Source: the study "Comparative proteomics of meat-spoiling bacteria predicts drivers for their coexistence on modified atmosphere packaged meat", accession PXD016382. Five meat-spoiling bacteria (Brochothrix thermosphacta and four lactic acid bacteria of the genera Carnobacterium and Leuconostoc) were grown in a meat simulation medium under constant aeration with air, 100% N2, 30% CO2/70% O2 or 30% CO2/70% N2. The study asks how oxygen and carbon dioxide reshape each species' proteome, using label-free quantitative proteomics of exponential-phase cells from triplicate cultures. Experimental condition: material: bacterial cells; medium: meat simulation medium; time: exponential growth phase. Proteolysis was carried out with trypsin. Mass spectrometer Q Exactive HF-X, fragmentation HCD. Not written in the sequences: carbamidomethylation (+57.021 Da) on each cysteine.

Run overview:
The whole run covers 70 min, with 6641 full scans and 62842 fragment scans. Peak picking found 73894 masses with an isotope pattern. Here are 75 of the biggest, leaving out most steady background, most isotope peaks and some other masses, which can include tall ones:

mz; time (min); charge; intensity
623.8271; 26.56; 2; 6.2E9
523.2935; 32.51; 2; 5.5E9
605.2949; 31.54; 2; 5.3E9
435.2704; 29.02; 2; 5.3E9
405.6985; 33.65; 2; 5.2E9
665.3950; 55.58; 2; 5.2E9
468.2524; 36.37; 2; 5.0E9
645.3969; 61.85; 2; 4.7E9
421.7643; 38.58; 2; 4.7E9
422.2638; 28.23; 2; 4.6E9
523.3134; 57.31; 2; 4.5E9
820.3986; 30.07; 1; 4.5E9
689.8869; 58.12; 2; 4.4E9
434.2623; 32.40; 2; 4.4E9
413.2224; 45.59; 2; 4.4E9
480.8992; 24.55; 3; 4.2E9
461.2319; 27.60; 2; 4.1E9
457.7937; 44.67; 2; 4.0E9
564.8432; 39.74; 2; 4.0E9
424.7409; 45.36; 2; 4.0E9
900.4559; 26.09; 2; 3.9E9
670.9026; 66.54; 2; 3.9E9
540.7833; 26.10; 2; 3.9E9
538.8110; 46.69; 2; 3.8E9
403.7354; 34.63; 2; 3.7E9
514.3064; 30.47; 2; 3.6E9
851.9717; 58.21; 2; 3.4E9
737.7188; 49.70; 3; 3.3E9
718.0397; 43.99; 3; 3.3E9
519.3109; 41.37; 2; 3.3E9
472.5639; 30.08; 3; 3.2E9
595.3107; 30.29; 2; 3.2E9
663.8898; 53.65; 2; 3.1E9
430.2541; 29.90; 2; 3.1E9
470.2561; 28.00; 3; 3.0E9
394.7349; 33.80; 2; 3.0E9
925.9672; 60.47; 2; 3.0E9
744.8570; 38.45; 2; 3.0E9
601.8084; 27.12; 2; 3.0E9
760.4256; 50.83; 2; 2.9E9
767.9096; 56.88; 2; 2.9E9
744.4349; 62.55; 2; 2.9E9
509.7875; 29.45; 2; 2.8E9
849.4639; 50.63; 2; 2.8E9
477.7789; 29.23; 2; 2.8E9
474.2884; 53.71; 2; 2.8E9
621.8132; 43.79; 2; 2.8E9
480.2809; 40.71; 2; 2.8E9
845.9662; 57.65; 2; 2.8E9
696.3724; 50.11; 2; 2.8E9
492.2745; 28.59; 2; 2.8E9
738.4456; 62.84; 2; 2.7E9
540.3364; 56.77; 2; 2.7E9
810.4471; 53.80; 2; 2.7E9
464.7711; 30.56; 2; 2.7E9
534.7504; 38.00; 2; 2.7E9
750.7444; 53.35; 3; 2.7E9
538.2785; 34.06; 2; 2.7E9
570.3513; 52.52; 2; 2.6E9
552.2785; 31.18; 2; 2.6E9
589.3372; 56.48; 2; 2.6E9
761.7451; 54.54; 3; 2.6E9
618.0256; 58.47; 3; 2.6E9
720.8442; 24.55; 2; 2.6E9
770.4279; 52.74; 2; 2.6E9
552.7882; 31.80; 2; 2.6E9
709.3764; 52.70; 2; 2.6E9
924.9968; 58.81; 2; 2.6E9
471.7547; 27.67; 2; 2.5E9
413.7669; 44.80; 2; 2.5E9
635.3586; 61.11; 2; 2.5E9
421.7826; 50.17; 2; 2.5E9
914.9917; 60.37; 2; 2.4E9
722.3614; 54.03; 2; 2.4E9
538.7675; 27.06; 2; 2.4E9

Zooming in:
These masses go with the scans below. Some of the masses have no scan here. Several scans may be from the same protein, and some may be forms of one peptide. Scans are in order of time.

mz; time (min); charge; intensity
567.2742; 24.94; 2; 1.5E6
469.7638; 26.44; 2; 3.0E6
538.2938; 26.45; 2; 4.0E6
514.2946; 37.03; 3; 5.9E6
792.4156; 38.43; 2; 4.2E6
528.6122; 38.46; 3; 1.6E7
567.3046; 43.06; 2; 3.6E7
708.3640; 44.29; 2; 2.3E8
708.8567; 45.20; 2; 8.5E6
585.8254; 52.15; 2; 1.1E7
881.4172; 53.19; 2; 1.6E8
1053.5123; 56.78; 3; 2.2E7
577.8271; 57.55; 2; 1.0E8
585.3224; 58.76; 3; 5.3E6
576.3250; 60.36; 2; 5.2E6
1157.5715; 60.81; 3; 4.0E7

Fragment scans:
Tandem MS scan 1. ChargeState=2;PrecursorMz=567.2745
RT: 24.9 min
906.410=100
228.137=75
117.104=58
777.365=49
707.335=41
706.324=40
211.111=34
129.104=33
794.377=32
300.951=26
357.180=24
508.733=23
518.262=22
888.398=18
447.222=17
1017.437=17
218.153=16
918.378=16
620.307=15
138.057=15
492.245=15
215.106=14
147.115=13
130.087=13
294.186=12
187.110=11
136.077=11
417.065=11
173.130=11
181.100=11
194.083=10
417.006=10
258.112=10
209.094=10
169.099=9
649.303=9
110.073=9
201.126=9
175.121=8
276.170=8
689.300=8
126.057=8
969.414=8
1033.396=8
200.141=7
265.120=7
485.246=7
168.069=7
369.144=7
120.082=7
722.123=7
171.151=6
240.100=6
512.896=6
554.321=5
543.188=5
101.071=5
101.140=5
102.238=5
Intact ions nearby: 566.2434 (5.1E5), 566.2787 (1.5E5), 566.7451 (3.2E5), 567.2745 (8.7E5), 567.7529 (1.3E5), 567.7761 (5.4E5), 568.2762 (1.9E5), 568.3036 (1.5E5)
What each peak is: y1 147.115, y2 218.153, y4 447.222, y5 518.262, y6 649.303, y7 706.324, y8 777.365, y9 906.410, b2 228.137, b3 357.180, b5 485.246, y1-H2O 129.104, y1-NH3 130.087, y2-NH3 201.126, y7-NH3 689.300, y9-H2O 888.398, y10-NH3 1017.437, y10-H2O++ 508.733, b2-NH3 211.111, b10-H2O 969.414, a2 200.141, internal-QE-H2O 240.100, internal-QE 258.112, Imm-Q 101.071
First choice: VQEAGMANDAK
Estimated confidence: very strong, 99%
Source protein: DNA-directed RNA polymerase subunit beta (rpoB, A0AAW9JRT0)

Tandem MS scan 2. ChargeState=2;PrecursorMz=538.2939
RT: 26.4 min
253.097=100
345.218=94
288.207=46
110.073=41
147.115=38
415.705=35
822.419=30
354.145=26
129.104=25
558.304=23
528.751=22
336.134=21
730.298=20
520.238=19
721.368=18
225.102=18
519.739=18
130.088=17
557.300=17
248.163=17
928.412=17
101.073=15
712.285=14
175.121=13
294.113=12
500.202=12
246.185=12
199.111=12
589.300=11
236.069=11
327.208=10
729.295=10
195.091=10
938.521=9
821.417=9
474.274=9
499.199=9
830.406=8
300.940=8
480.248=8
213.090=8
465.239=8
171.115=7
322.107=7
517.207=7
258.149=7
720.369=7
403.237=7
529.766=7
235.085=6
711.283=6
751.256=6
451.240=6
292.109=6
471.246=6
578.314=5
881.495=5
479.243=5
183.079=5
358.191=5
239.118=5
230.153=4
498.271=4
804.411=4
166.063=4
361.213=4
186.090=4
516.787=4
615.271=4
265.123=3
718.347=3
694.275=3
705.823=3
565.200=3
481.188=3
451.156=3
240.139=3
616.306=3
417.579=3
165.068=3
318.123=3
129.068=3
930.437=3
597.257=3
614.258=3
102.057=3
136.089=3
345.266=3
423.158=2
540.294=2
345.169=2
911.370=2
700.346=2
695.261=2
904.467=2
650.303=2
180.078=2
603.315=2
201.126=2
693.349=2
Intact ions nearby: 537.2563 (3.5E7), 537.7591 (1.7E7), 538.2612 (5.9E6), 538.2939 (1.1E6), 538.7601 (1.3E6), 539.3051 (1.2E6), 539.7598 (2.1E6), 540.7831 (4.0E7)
What each peak is: y1 147.115, y2 246.185, y3 361.213, y4 498.271, y9 881.495, y10 938.521, b2 195.091, b6 479.243, b7 578.314, b8++ 358.191, b9 830.406, b9++ 415.705, b10++ 465.239, y1-H2O 129.104, y1-NH3 130.088, Imm-H 110.073
First choice: HGGGGIVHDVK
Estimated confidence: very strong, 99%
Source protein: DNA-directed RNA polymerase subunit beta (rpoB, A0AAW9JRT0)

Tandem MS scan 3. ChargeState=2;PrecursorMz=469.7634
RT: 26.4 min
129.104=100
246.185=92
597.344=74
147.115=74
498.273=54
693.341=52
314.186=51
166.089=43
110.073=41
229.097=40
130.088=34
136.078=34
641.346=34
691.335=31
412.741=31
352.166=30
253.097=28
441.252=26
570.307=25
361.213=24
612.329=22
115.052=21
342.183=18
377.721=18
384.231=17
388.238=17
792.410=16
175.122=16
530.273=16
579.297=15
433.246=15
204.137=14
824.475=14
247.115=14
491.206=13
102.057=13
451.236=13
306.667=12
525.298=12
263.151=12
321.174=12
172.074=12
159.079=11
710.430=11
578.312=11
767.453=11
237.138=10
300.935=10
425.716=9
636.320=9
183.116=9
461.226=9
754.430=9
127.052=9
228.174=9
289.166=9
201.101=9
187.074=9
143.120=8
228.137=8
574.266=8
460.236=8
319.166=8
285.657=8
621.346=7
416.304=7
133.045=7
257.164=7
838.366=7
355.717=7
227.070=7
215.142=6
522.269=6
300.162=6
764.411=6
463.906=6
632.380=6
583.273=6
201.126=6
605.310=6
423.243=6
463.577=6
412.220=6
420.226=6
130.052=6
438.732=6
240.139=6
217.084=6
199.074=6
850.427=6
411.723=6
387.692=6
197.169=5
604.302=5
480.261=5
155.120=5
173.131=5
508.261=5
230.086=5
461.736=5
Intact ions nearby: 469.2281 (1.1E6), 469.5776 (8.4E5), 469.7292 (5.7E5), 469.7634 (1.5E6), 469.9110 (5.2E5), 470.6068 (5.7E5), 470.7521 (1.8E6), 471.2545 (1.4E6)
Against scan 2, this peptide measures about 137.06 Da lighter. The two peak together, so the shorter may have broken off the longer in the ion source. Recurring here: that scan's y1, y2, y3 and y4. Moved by the same mass: that scan's b6 to 342.183 (b5 here), b7 to 441.252 (b6 here), b9 to 693.341 (b8 here).
What each peak is: y1 147.115, y2 246.185, y3 361.213, y4 498.273, y5 597.344, y6 710.430, y6++ 355.717, y7 767.453, y7++ 384.231, y8 824.475, y8++ 412.741, b2 115.052, b3 172.074, b4 229.097, b5 342.183, b6 441.252, b7 578.312, b8 693.341, b9 792.410, y1-H2O 129.104, y1-NH3 130.088, y2-H2O 228.174, y4-H2O 480.261, b6-H2O 423.243, a4 201.101, a5 314.186, a9 764.411, internal-GGI 228.137, internal-VH 237.138, internal-HD 253.097, internal-VHD 352.166, internal-VHDV 451.236, Imm-H 110.073
First choice: GGGGIVHDVK
Estimated confidence: very strong, 99%
Source protein: DNA-directed RNA polymerase subunit beta (rpoB, A0AAW9JRT0)

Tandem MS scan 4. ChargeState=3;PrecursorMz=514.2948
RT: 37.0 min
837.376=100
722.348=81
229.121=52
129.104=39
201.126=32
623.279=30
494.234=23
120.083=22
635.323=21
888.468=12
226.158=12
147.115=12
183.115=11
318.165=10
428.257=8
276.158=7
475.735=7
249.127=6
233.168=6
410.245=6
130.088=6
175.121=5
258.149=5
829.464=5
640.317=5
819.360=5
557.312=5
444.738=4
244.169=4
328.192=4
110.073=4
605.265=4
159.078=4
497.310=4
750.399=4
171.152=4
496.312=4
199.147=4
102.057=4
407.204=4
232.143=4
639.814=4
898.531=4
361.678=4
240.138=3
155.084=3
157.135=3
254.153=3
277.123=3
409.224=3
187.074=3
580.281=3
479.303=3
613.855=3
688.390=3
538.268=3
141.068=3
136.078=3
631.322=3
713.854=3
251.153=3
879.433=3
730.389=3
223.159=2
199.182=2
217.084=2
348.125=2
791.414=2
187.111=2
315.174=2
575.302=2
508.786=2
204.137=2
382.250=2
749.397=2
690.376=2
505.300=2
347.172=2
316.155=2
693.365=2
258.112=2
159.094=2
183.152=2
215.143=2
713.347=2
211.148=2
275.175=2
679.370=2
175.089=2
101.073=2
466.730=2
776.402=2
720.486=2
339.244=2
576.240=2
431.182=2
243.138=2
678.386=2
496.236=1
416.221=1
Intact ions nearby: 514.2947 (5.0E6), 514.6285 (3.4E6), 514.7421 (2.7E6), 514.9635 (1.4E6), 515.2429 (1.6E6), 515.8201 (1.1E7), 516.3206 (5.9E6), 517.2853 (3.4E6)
What each peak is: y1 175.121, y3 409.224, y4 538.268, y5 635.323, y5++ 318.165, y7 791.414, y8 888.468, y8++ 444.738, y9++ 508.786, y10++ 557.312, y11++ 613.855, b2 187.074, b3 315.174, b4 428.257, b4-H2O 410.245, b5-H2O++ 254.153, a2 159.078, Imm-E 102.057, Imm-F 120.083
First choice: GEKIPKPGVPESFR
Estimated confidence: very strong, 99%
Source protein: DNA-directed RNA polymerase subunit beta (rpoB, A0AAW9JRT0)

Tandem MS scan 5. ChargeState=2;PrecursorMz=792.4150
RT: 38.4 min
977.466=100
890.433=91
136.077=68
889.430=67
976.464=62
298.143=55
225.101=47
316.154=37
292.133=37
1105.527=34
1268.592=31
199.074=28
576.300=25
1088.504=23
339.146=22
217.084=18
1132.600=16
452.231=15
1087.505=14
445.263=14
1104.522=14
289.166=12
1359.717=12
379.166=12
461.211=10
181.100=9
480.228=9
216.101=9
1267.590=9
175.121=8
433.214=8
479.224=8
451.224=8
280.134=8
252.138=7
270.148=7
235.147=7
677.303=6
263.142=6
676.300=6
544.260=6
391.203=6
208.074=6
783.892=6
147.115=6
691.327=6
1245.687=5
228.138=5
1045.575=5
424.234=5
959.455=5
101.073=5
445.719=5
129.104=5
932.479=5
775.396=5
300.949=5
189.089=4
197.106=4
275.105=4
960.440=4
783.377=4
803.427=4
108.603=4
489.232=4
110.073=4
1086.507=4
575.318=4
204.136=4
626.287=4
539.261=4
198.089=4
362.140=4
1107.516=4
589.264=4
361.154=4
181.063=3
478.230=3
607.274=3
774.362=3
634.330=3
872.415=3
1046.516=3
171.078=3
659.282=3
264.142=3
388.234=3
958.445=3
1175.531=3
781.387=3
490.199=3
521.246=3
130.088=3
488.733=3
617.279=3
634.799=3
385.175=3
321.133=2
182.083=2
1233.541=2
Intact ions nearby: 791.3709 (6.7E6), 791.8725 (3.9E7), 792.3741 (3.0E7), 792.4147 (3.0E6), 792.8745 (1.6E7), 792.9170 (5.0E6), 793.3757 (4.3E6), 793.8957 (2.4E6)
What each peak is: y1 147.115, y5 575.318, y7 803.427, y8 932.479, y9 1045.575, y10 1132.600, y11 1245.687, y12 1359.717, b2 225.101, b3 339.146, b4 452.231, b5 539.261, b7 781.387, b7++ 391.203, y1-H2O 129.104, y1-NH3 130.088, b3-H2O 321.133, b5-H2O 521.246, b6-H2O 634.330, b10-H2O 1105.527, a2 197.106, a4 424.234, precursor-NH3++ 783.892, Imm-H 110.073
First choice: SHNISLEEVNNTVK
Estimated confidence: very strong, 99%
Source protein: Divalent metal cation transporter MntH (mntH, A0AAW9JWK5)
Probably co-isolated: ESVYQSPTDMGVNR [z=2] - y1 175.121, b2 217.084, y2 289.166, b3 316.154, y3 388.234, y5 576.300, y6 691.327, y8 889.430, y9 976.464, y10 1104.522, y11 1267.590

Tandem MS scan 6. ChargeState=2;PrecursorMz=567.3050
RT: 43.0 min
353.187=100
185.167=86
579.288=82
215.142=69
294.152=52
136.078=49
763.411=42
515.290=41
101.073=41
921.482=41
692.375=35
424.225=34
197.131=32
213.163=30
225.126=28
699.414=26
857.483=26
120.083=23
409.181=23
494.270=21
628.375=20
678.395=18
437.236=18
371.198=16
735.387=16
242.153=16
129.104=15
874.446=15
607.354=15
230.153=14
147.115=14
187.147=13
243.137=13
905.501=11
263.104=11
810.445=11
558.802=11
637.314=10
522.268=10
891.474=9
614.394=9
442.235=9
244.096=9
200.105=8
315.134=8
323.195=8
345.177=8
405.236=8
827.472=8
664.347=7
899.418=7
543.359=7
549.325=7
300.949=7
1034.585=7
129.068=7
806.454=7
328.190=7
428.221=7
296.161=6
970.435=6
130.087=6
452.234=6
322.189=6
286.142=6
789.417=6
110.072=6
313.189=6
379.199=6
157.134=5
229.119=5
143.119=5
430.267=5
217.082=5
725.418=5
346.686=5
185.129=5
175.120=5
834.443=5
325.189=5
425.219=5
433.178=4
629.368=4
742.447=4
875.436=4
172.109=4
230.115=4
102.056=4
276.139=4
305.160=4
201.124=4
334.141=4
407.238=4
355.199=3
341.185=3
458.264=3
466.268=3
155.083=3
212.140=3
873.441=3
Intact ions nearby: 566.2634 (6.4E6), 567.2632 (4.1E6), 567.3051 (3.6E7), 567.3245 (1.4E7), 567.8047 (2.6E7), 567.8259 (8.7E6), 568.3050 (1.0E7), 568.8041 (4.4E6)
What each peak is: y1 147.115, y2 294.152, y3 409.181, y4 522.268, y5 579.288, y6 692.375, y6++ 346.686, y7 763.411, y8 891.474, b2 243.137, b3 371.198, b4 442.235, y1-H2O 129.104, y1-NH3 130.087, y2-CH4SO 230.153, y2-H2O 276.139, y4-CH4SO 458.264, y5-CH4SO 515.290, y6-CH4SO 628.375, y7-CH4SO 699.414, y8-CH4SO 827.472, y8-NH3 874.446, y8-H2O++ 437.236, y9-NH3++ 494.270, b2-H2O 225.126, b3-H2O 353.187, b4-H2O 424.225, a1 102.056, a2 215.142, internal-AL-CO 157.134, internal-QA-CO 172.109, internal-AL 185.129, internal-QA 200.105, internal-LD-CO 201.124, internal-LD 229.119, internal-LQ 242.153, internal-GLD 286.142, internal-LQA 313.189, internal-GLDM[Oxidation] 433.178, Imm-Q 101.073
First choice: ELQALGLDM[Oxidation]K
Estimated confidence: very strong, 99%
Source protein: DNA-directed RNA polymerase subunit beta (rpoB, A0AAW9JRT0)
Probably co-isolated: VLDQALSLM[Oxidation]K [z=2] - b2 213.163, b3 328.190, y3 407.238, y5 607.354, y6 678.395, y7 806.454, y8 921.482

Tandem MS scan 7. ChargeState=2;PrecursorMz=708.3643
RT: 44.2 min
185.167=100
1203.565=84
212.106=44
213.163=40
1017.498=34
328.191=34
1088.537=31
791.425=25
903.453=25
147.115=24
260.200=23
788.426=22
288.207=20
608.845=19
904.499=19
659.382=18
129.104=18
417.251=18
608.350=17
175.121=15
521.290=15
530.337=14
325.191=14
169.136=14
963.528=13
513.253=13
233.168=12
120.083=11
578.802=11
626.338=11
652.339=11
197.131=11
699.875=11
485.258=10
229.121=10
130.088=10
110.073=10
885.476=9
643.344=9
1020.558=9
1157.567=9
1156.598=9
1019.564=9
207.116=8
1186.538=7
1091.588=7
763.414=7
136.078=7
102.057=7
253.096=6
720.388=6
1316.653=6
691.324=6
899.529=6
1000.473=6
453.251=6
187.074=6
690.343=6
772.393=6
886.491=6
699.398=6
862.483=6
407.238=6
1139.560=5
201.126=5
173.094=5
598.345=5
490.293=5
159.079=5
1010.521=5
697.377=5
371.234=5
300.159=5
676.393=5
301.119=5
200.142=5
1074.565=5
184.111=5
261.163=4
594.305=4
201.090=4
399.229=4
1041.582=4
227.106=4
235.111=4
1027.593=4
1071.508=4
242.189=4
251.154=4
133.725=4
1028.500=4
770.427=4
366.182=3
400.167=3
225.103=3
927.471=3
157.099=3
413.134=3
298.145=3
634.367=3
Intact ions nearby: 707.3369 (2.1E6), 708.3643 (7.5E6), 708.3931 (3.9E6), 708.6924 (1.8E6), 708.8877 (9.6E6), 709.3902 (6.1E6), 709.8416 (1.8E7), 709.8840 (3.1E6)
What each peak is: y1 175.121, y2 288.207, y3 417.251, y4 530.337, y5 659.382, y6 788.426, y7 903.453, y8 1017.498, y9 1088.537, y10 1203.565, y11 1316.653, b2 213.163, b3 328.191, b4 399.229, y8-NH3 1000.473, y9-NH3 1071.508, y10-NH3 1186.538, a2 185.167, a4 371.234, internal-DA-CO 159.079, internal-DA 187.074, internal-LD-CO 201.126, internal-LD 229.121, internal-LDA 300.159, internal-DAN 301.119, Imm-E 102.057
First choice: VLDANDEEIELR
Estimated confidence: very strong, 99%
Source protein: DNA-directed RNA polymerase subunit beta (rpoB, A0AAW9JRT0)

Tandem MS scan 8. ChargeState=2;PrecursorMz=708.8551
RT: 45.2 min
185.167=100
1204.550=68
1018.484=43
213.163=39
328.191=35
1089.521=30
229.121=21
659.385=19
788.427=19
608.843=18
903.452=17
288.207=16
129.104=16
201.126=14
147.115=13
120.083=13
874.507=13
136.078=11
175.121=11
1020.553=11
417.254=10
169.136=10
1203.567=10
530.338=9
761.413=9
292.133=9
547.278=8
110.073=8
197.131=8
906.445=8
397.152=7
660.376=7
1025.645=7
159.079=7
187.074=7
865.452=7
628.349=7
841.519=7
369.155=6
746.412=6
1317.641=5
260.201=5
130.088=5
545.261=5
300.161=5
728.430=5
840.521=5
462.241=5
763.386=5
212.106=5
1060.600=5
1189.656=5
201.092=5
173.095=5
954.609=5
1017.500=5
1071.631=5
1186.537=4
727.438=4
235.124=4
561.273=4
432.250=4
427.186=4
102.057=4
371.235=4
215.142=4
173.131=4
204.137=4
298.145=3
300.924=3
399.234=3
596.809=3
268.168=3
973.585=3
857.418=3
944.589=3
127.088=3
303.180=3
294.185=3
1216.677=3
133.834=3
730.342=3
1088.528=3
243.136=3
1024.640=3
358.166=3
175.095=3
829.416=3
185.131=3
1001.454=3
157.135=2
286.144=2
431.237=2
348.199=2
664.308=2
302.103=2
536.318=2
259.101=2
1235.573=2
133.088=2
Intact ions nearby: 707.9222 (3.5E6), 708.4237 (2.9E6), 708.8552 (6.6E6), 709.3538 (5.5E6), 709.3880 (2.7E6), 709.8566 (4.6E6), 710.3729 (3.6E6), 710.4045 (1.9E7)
Against scan 7, the neutral mass is about 0.98 Da heavier. Recurring here: that scan's b4, y1, y2, y3, y4, y5, y6 and y7. Shifted by that mass: that scan's y8 to 1018.484, y9 to 1089.521, y10 to 1204.550, y11 to 1317.641.
What each peak is: y1 175.121, y2 288.207, y3 417.254, y4 530.338, y5 659.385, y6 788.427, y7 903.452, y8 1018.484, y9 1089.521, y9++ 545.261, y10 1204.550, y11 1317.641, b2 213.163, b3 328.191, b4 399.234, y8-NH3 1001.454, y10-H2O 1186.537, a2 185.167, a4 371.235, internal-DA-CO 159.079, internal-DA 187.074, internal-LD-CO 201.126, internal-EI-CO 215.142, internal-LD 229.121, internal-EI 243.136, internal-LDA 300.161, internal-DAN[Deamidated] 302.103, Imm-E 102.057
First choice: VLDAN[Deamidated]DEEIELR
Estimated confidence: very strong, 99%
Source protein: DNA-directed RNA polymerase subunit beta (rpoB, A0AAW9JRT0)

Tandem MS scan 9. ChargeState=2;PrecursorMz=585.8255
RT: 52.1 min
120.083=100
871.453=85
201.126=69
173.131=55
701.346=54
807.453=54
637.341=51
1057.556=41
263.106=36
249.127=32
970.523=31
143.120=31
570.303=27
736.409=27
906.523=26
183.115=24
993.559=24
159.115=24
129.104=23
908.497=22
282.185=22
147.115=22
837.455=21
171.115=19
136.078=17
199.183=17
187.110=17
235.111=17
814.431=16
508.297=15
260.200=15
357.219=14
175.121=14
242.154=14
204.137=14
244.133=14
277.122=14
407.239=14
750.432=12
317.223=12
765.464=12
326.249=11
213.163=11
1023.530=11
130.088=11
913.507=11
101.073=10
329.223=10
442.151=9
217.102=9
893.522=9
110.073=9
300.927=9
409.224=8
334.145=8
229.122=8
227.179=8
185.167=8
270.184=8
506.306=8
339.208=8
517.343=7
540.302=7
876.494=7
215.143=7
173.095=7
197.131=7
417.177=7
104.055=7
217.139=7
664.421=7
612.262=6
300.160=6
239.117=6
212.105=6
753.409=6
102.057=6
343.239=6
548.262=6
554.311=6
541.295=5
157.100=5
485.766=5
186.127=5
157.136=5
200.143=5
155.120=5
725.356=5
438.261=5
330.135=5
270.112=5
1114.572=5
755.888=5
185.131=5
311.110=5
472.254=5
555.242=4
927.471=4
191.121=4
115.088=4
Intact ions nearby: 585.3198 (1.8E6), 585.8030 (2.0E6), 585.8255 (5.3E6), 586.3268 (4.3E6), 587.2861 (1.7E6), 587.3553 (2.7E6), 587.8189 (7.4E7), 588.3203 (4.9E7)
What each peak is: y1 147.115, y2 260.200, y3 407.239, y4 570.303, y5 701.346, y6 814.431, y7 871.453, y8 970.523, y8++ 485.766, y9 1057.556, b2 201.126, b4 357.219, y1-H2O 129.104, y1-NH3 130.088, y3-CH4SO 343.239, y4-CH4SO 506.306, y6-CH4SO 750.432, y7-CH4SO 807.453, y8-CH4SO 906.523, y9-CH4SO 993.559, b2-H2O 183.115, b3-H2O 282.185, b4-H2O 339.208, a2 173.131, a4 329.223, internal-SVG 244.133, internal-VGI 270.184, internal-MYM[Oxidation] 442.151, internal-IMYM[Oxidation] 555.242, Imm-M 104.055, Imm-Y 136.078
First choice: ISVGIMYM[Oxidation]IK
Estimated confidence: very strong, 99%
Source protein: DNA-directed RNA polymerase subunit beta (rpoB, A0AAW9JRT0)
Probably co-isolated: FEQTFSILGK [z=2] - y2 204.137, b2 277.122, y3 317.223, y5 517.343, y7 765.464, y8 893.522, b9 1023.530

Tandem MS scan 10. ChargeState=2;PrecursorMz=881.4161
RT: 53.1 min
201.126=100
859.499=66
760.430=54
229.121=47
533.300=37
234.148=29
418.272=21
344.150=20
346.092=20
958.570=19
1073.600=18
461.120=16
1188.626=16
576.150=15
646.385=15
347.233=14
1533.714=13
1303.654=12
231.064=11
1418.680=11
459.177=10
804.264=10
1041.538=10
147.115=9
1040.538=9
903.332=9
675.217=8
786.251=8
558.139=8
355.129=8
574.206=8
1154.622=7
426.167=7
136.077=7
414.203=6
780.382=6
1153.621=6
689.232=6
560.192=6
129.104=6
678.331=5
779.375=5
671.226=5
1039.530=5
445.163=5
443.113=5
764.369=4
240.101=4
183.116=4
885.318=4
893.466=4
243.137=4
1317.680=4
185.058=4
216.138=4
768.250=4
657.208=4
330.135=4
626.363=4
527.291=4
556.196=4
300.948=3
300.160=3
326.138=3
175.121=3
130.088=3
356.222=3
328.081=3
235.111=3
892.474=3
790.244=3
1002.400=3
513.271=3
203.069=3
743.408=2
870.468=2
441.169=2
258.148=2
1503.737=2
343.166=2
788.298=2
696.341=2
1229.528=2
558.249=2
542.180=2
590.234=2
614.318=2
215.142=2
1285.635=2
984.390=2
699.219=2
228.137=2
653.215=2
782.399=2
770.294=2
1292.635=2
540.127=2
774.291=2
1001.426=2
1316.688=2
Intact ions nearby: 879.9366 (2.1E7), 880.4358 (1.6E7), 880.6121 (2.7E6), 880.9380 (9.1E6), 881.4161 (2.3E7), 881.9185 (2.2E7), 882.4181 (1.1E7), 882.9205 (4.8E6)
What each peak is: y1 147.115, y2 234.148, y3 347.233, y4 418.272, y5 533.300, y6 646.385, y7 760.430, y8 859.499, y9 958.570, y10 1073.600, y11 1188.626, y12 1303.654, y13 1418.680, y14 1533.714, b2 229.121, b3 344.150, b4 459.177, b5 574.206, b6 689.232, b7 804.264, b8 903.332, b9 1002.400, b11 1229.528, y1-H2O 129.104, y1-NH3 130.088, y2-H2O 216.138, y7-NH3 743.408, y12-H2O 1285.635, b3-H2O 326.138, b4-H2O 441.169, b5-H2O 556.196, b6-H2O 671.226, b7-H2O 786.251, b8-H2O 885.318, b9-H2O 984.390, a2 201.126, internal-DD-CO 203.069, internal-NI 228.137, internal-DD 231.064, internal-IDA 300.160, internal-DDV 330.135, internal-NID 343.166, internal-DDD 346.092, internal-NIDA 414.203, internal-DDDV 445.163, internal-DDDD 461.120
First choice: DLDDDDDVVNIDALSK
Estimated confidence: very strong, 99%
Source protein: DNA-directed RNA polymerase subunit beta (rpoB, A0AAW9JRT0)

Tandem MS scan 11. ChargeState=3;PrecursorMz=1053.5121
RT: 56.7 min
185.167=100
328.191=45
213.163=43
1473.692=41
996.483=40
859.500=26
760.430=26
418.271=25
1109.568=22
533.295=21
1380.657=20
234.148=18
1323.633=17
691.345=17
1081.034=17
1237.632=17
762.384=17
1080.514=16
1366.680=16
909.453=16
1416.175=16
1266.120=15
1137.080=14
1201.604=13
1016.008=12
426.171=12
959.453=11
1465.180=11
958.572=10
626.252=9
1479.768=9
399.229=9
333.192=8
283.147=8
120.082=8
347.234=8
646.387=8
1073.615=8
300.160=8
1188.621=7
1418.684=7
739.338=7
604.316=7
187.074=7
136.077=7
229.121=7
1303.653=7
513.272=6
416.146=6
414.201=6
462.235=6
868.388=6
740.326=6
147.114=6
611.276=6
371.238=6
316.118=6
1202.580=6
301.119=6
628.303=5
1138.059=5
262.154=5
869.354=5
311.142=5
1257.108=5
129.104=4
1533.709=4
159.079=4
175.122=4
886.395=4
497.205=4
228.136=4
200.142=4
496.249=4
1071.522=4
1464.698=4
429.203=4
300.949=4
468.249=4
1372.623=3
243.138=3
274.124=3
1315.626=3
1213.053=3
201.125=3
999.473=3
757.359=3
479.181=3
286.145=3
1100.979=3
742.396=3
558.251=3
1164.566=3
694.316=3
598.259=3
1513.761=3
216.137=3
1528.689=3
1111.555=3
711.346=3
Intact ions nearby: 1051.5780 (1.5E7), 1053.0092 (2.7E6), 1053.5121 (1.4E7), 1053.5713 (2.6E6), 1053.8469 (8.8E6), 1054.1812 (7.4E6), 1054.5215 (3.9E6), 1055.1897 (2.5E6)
Against scan 10, this peptide measures about 1396.70 Da heavier. Recurring here: scan 10's y6, y7, y8, y9, y11, y12, y13 and y14.
What each peak is: y1 147.114, y2 234.148, y3 347.234, y4 418.271, y5 533.295, y6 646.387, y7 760.430, y8 859.500, y9 958.572, y11 1188.621, y12 1303.653, y13 1418.684, y14 1533.709, y18++ 1016.008, y20++ 1137.080, y21++ 1201.604, y22++ 1266.120, y23++ 1323.633, y24++ 1380.657, y25++ 1416.175, y26++ 1473.692, b2 213.163, b3 328.191, b4 399.229, b5 513.272, b6 628.303, b8 886.395, b9 999.473, b19++ 1100.979, y1-H2O 129.104, y2-H2O 216.137, y4-NH3++ 201.125, y19-H2O++ 1071.522, y22-H2O++ 1257.108, y26-H2O++ 1464.698, y26-NH3++ 1465.180, b5-NH3 496.249, b6-NH3 611.276, b7-H2O 739.338, b7-NH3 740.326, b8-H2O 868.388, b8-NH3 869.354, a2 185.167, internal-DA-CO 159.079, internal-DA 187.074, internal-NI-CO 200.142, internal-NI 228.136, internal-LD 229.121, internal-EI 243.138, internal-LDA 300.160, internal-DAN 301.119, internal-LDAN 414.201, internal-DAND 416.146, internal-DDVV 429.203
First choice: VLDANDEEIELRDLDDDDDVVNIDALSK
Estimated confidence: very strong, 99%
Source protein: DNA-directed RNA polymerase subunit beta (rpoB, A0AAW9JRT0)

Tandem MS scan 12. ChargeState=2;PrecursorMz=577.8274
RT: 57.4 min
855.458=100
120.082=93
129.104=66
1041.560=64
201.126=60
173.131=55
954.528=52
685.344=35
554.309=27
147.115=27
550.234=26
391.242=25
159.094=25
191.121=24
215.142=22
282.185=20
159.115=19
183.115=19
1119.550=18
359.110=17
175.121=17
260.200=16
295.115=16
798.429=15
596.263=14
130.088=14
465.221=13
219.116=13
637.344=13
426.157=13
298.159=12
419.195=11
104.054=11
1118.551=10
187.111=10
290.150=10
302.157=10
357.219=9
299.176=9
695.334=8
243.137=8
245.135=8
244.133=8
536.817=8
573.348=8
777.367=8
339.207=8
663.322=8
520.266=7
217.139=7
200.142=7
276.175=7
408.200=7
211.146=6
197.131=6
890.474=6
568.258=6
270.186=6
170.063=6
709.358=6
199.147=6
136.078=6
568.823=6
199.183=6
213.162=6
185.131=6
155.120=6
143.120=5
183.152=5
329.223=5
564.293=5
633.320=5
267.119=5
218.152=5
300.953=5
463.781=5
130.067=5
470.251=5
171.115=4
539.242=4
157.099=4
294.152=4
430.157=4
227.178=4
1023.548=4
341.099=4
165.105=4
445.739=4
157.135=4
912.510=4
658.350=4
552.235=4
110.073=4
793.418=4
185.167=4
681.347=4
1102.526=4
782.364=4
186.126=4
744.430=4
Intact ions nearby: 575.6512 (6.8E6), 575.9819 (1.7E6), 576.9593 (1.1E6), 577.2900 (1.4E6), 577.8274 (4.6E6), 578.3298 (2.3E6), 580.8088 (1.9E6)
Against scan 9, the neutral mass is about 16.00 Da lighter. Recurring here: scan 9's b2, b4, y1 and y2. Shifted by that mass: scan 9's y3 to 391.242, y4 to 554.309, y5 to 685.344, y6 to 798.429, y7 to 855.458.
What each peak is: y1 147.115, y2 260.200, y3 391.242, y4 554.309, y5 685.344, y6 798.429, y7 855.458, y8 954.528, y9 1041.560, b2 201.126, b4 357.219, y1-H2O 129.104, y1-NH3 130.088, y9-H2O 1023.548, b2-H2O 183.115, b3-H2O 282.185, b4-H2O 339.207, a2 173.131, a4 329.223, precursor-H2O++ 568.823, internal-GI-CO 143.120, internal-VG 157.099, internal-SV-CO 159.115, internal-GI 171.115, internal-SV 187.111, internal-IM-CO 217.139, internal-SVG 244.133, internal-IM 245.135, internal-MY-CO 267.119, internal-VGI 270.186, internal-MY 295.115, internal-GIM 302.157, internal-IMY 408.200, internal-MYM 426.157, internal-GIMY 465.221, internal-IMYM 539.242, Imm-M 104.054, Imm-Y 136.078
First choice: ISVGIMYMIK
Estimated confidence: very strong, 99%
Source protein: DNA-directed RNA polymerase subunit beta (rpoB, A0AAW9JRT0)

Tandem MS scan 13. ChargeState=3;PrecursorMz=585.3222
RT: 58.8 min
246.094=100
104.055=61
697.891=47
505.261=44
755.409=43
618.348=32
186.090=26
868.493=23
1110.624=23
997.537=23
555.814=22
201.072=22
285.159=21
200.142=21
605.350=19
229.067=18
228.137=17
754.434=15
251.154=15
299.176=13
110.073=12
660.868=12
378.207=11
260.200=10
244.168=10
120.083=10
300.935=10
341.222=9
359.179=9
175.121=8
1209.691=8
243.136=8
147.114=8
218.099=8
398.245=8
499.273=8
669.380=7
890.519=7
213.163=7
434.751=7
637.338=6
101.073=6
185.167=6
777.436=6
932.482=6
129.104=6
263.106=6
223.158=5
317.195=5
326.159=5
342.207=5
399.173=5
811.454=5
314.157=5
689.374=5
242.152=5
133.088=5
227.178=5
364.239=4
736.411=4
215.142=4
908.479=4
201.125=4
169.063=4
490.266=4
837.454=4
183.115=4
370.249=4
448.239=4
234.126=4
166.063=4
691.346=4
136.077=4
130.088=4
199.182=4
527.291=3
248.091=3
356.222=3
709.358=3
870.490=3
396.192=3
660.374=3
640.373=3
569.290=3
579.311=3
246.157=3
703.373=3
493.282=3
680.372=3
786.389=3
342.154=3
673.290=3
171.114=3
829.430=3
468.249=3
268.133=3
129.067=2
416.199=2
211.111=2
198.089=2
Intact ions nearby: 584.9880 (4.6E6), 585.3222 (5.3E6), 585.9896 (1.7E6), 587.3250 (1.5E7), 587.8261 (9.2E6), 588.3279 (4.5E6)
What each peak is: y1 175.121, y2 246.157, y3 317.195, y4 448.239, y5 505.261, y6 618.348, y7 755.409, y7++ 378.207, y8 868.493, y8++ 434.751, y9 997.537, y9++ 499.273, y10 1110.624, y10++ 555.814, y11 1209.691, y11++ 605.350, y12++ 669.380, y13++ 697.891, y14++ 754.434, y15++ 811.454, b2 246.094, b3 359.179, b4 416.199, y9-H2O++ 490.266, y12-H2O++ 660.374, y12-NH3++ 660.868, y13-NH3++ 689.374, b2-NH3 229.067, b3-NH3 342.154, b4-NH3 399.173, a2 218.099, precursor-NH3+++ 579.311, internal-IG 171.114, internal-VL-CO 185.167, internal-GQ 186.090, internal-NI-CO 200.142, internal-VL 213.163, internal-LE-CO 215.142, internal-LH-CO 223.158, internal-NI 228.137, internal-LE 243.136, internal-LH 251.154, internal-NIG 285.159, internal-IGQ 299.176, internal-QVL 341.222, internal-VLE 342.207, internal-LEL 356.222, internal-LHI 364.239, internal-IGQV 398.245, internal-LELH 493.282, Imm-Q 101.073, Imm-M 104.055, Imm-H 110.073
First choice: MNIGQVLELHIGMAAR at M+1
Estimated confidence: very strong, 99%
Source protein: DNA-directed RNA polymerase subunit beta (rpoB, A0AAW9JRT0)

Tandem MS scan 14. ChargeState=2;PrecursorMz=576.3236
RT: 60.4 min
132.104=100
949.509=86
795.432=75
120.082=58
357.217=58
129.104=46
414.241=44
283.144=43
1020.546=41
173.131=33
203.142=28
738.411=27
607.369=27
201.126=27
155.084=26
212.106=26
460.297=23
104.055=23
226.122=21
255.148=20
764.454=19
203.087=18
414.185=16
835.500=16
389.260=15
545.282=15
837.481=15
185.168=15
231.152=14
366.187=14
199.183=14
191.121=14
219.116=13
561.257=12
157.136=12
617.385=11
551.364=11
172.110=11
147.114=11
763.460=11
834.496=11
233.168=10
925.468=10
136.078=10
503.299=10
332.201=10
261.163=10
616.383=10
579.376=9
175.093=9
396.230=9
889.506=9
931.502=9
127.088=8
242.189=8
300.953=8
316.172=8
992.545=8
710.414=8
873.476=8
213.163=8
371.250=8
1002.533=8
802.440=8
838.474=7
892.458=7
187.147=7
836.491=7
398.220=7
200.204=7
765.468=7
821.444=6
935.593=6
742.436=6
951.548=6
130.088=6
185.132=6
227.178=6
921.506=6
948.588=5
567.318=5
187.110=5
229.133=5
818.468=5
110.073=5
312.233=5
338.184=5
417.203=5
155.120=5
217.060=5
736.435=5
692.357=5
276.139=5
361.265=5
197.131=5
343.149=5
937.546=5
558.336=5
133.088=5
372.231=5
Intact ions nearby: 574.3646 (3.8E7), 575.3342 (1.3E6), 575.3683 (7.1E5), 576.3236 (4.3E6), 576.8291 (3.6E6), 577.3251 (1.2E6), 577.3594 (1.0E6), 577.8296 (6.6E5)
What each peak is: y1 132.104, y2 203.142, y4 357.217, y5 414.241, y6 545.282, y7 692.357, b2 242.189, b3 389.260, b4 460.297, b5 607.369, b6 738.411, b7 795.432, b7++ 398.220, b9 949.509, b10 1020.546, y2-H2O 185.132, b3-H2O 371.250, b3-NH3 372.231, b9-H2O 931.502, b10-H2O 1002.533, a3 361.265, a5 579.376, a6 710.414, a10 992.545, precursor-H2O++ 567.318, internal-GP-CO 127.088, internal-GP 155.084, internal-FA-CO 191.121, internal-GPG 212.106, internal-FA 219.116, internal-PGA 226.122, internal-LF-CO 233.168, internal-LF 261.163, internal-GPGA 283.144, internal-LFA 332.201, internal-MGPG 343.149, internal-FAF 366.187, Imm-M 104.055, Imm-F 120.082
First choice: KLFAFMGPGAL
Estimated confidence: very strong, 99%
Source protein: Divalent metal cation transporter MntH (mntH, A0AAW9JWK5)

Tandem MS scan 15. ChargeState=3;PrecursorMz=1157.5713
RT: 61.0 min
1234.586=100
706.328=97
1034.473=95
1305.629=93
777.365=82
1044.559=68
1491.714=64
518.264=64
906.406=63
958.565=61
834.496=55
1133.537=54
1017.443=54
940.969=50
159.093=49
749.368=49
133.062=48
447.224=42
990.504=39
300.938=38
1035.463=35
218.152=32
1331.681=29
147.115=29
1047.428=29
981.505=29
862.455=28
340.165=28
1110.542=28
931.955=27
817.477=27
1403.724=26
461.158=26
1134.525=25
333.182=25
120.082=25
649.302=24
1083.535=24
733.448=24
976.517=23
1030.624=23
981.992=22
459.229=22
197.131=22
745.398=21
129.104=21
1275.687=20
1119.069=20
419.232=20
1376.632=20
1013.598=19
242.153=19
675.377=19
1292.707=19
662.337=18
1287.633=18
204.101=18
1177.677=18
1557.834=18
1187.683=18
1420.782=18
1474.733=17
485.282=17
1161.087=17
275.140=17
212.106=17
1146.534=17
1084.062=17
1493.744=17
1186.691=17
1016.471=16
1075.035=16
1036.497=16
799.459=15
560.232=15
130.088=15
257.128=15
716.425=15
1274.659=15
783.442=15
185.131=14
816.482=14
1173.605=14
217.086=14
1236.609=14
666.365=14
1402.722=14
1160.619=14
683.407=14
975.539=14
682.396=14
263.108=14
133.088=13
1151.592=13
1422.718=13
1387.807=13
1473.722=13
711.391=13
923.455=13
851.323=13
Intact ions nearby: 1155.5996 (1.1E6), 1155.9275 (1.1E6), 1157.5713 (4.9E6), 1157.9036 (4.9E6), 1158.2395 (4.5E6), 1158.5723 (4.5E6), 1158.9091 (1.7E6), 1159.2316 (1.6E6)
Relative to scan 1, this peptide measures about 2337.16 Da heavier. The peaks in common include scan 1's y1, y2, y4, y5, y6, y7, y8 and y9.
What each peak is: y1 147.115, y2 218.152, y3 333.182, y4 447.224, y5 518.264, y6 649.302, y7 706.328, y8 777.365, y9 906.406, y10 1034.473, y11 1133.537, y12 1234.586, y13 1305.629, y14 1491.714, b2 242.153, b7 733.448, b8 834.496, b10 1030.624, b11 1177.677, b12 1292.707, b13++ 675.377, b14 1420.782, b18++ 940.969, b19++ 990.504, b20++ 1083.535, b21++ 1119.069, y1-H2O 129.104, y1-NH3 130.088, y10-H2O 1016.471, y10-NH3 1017.443, y13-H2O 1287.633, y14-H2O 1473.722, b7-NH3 716.425, b8-H2O 816.482, b8-NH3 817.477, b10-NH3 1013.598, b12-NH3 1275.687, b13-H2O++ 666.365, b15-H2O++ 745.398, b18-H2O++ 931.955, b19-H2O++ 981.505, b19-NH3++ 981.992, b20-NH3++ 1075.035, b21-NH3++ 1110.542, b22-NH3++ 1161.087, b24-NH3++ 1274.659, b27-H2O++ 1402.722, internal-IA 185.131, internal-PV 197.131, internal-SE 217.086, internal-FD 263.108, internal-PVFD 459.229, internal-SEED 461.158, Imm-F 120.082, Imm-W 159.093, y14-H2O iso1 1474.733
First choice: QLGIHIATPVFDGASEEDVWATVQEAGMANDAK
Estimated confidence: very strong, 99%
Source protein: DNA-directed RNA polymerase subunit beta (rpoB, A0AAW9JRT0)

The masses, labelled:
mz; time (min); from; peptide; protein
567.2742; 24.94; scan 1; VQEAGMANDAK; rpoB
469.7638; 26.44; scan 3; GGGGIVHDVK; rpoB
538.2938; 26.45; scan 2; HGGGGIVHDVK; rpoB
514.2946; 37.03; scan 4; GEKIPKPGVPESFR; rpoB
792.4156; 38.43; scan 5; SHNISLEEVNNTVK; mntH
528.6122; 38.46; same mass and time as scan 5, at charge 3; SHNISLEEVNNTVK; mntH
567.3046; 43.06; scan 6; ELQALGLDM[Oxidation]K; rpoB
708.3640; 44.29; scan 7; VLDANDEEIELR; rpoB
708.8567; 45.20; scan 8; VLDAN[Deamidated]DEEIELR; rpoB
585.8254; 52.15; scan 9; ISVGIMYM[Oxidation]IK; rpoB
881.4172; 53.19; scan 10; DLDDDDDVVNIDALSK; rpoB
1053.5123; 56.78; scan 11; VLDANDEEIELRDLDDDDDVVNIDALSK; rpoB
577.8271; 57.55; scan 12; ISVGIMYMIK; rpoB
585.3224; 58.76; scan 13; MNIGQVLELHIGMAAR at M+1; rpoB
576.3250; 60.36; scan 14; KLFAFMGPGAL; mntH
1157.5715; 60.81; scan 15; QLGIHIATPVFDGASEEDVWATVQEAGMANDAK; rpoB

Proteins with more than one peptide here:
- Scans 1, 2, 3, 4, 6, 7, 8, 9, 10, 11, 12, 13 and 15: 11 peptides of DNA-directed RNA polymerase subunit beta (rpoB, A0AAW9JRT0). These scans cover residues 880-890, 965-1013, 1029-1038, 1115-1128 and 1133-1170 of its 1193 residues.
- Scans 5 and 14: 2 peptides of Divalent metal cation transporter MntH (mntH, A0AAW9JWK5). These scans cover residues 20-33 and 43-53 of its 454 residues.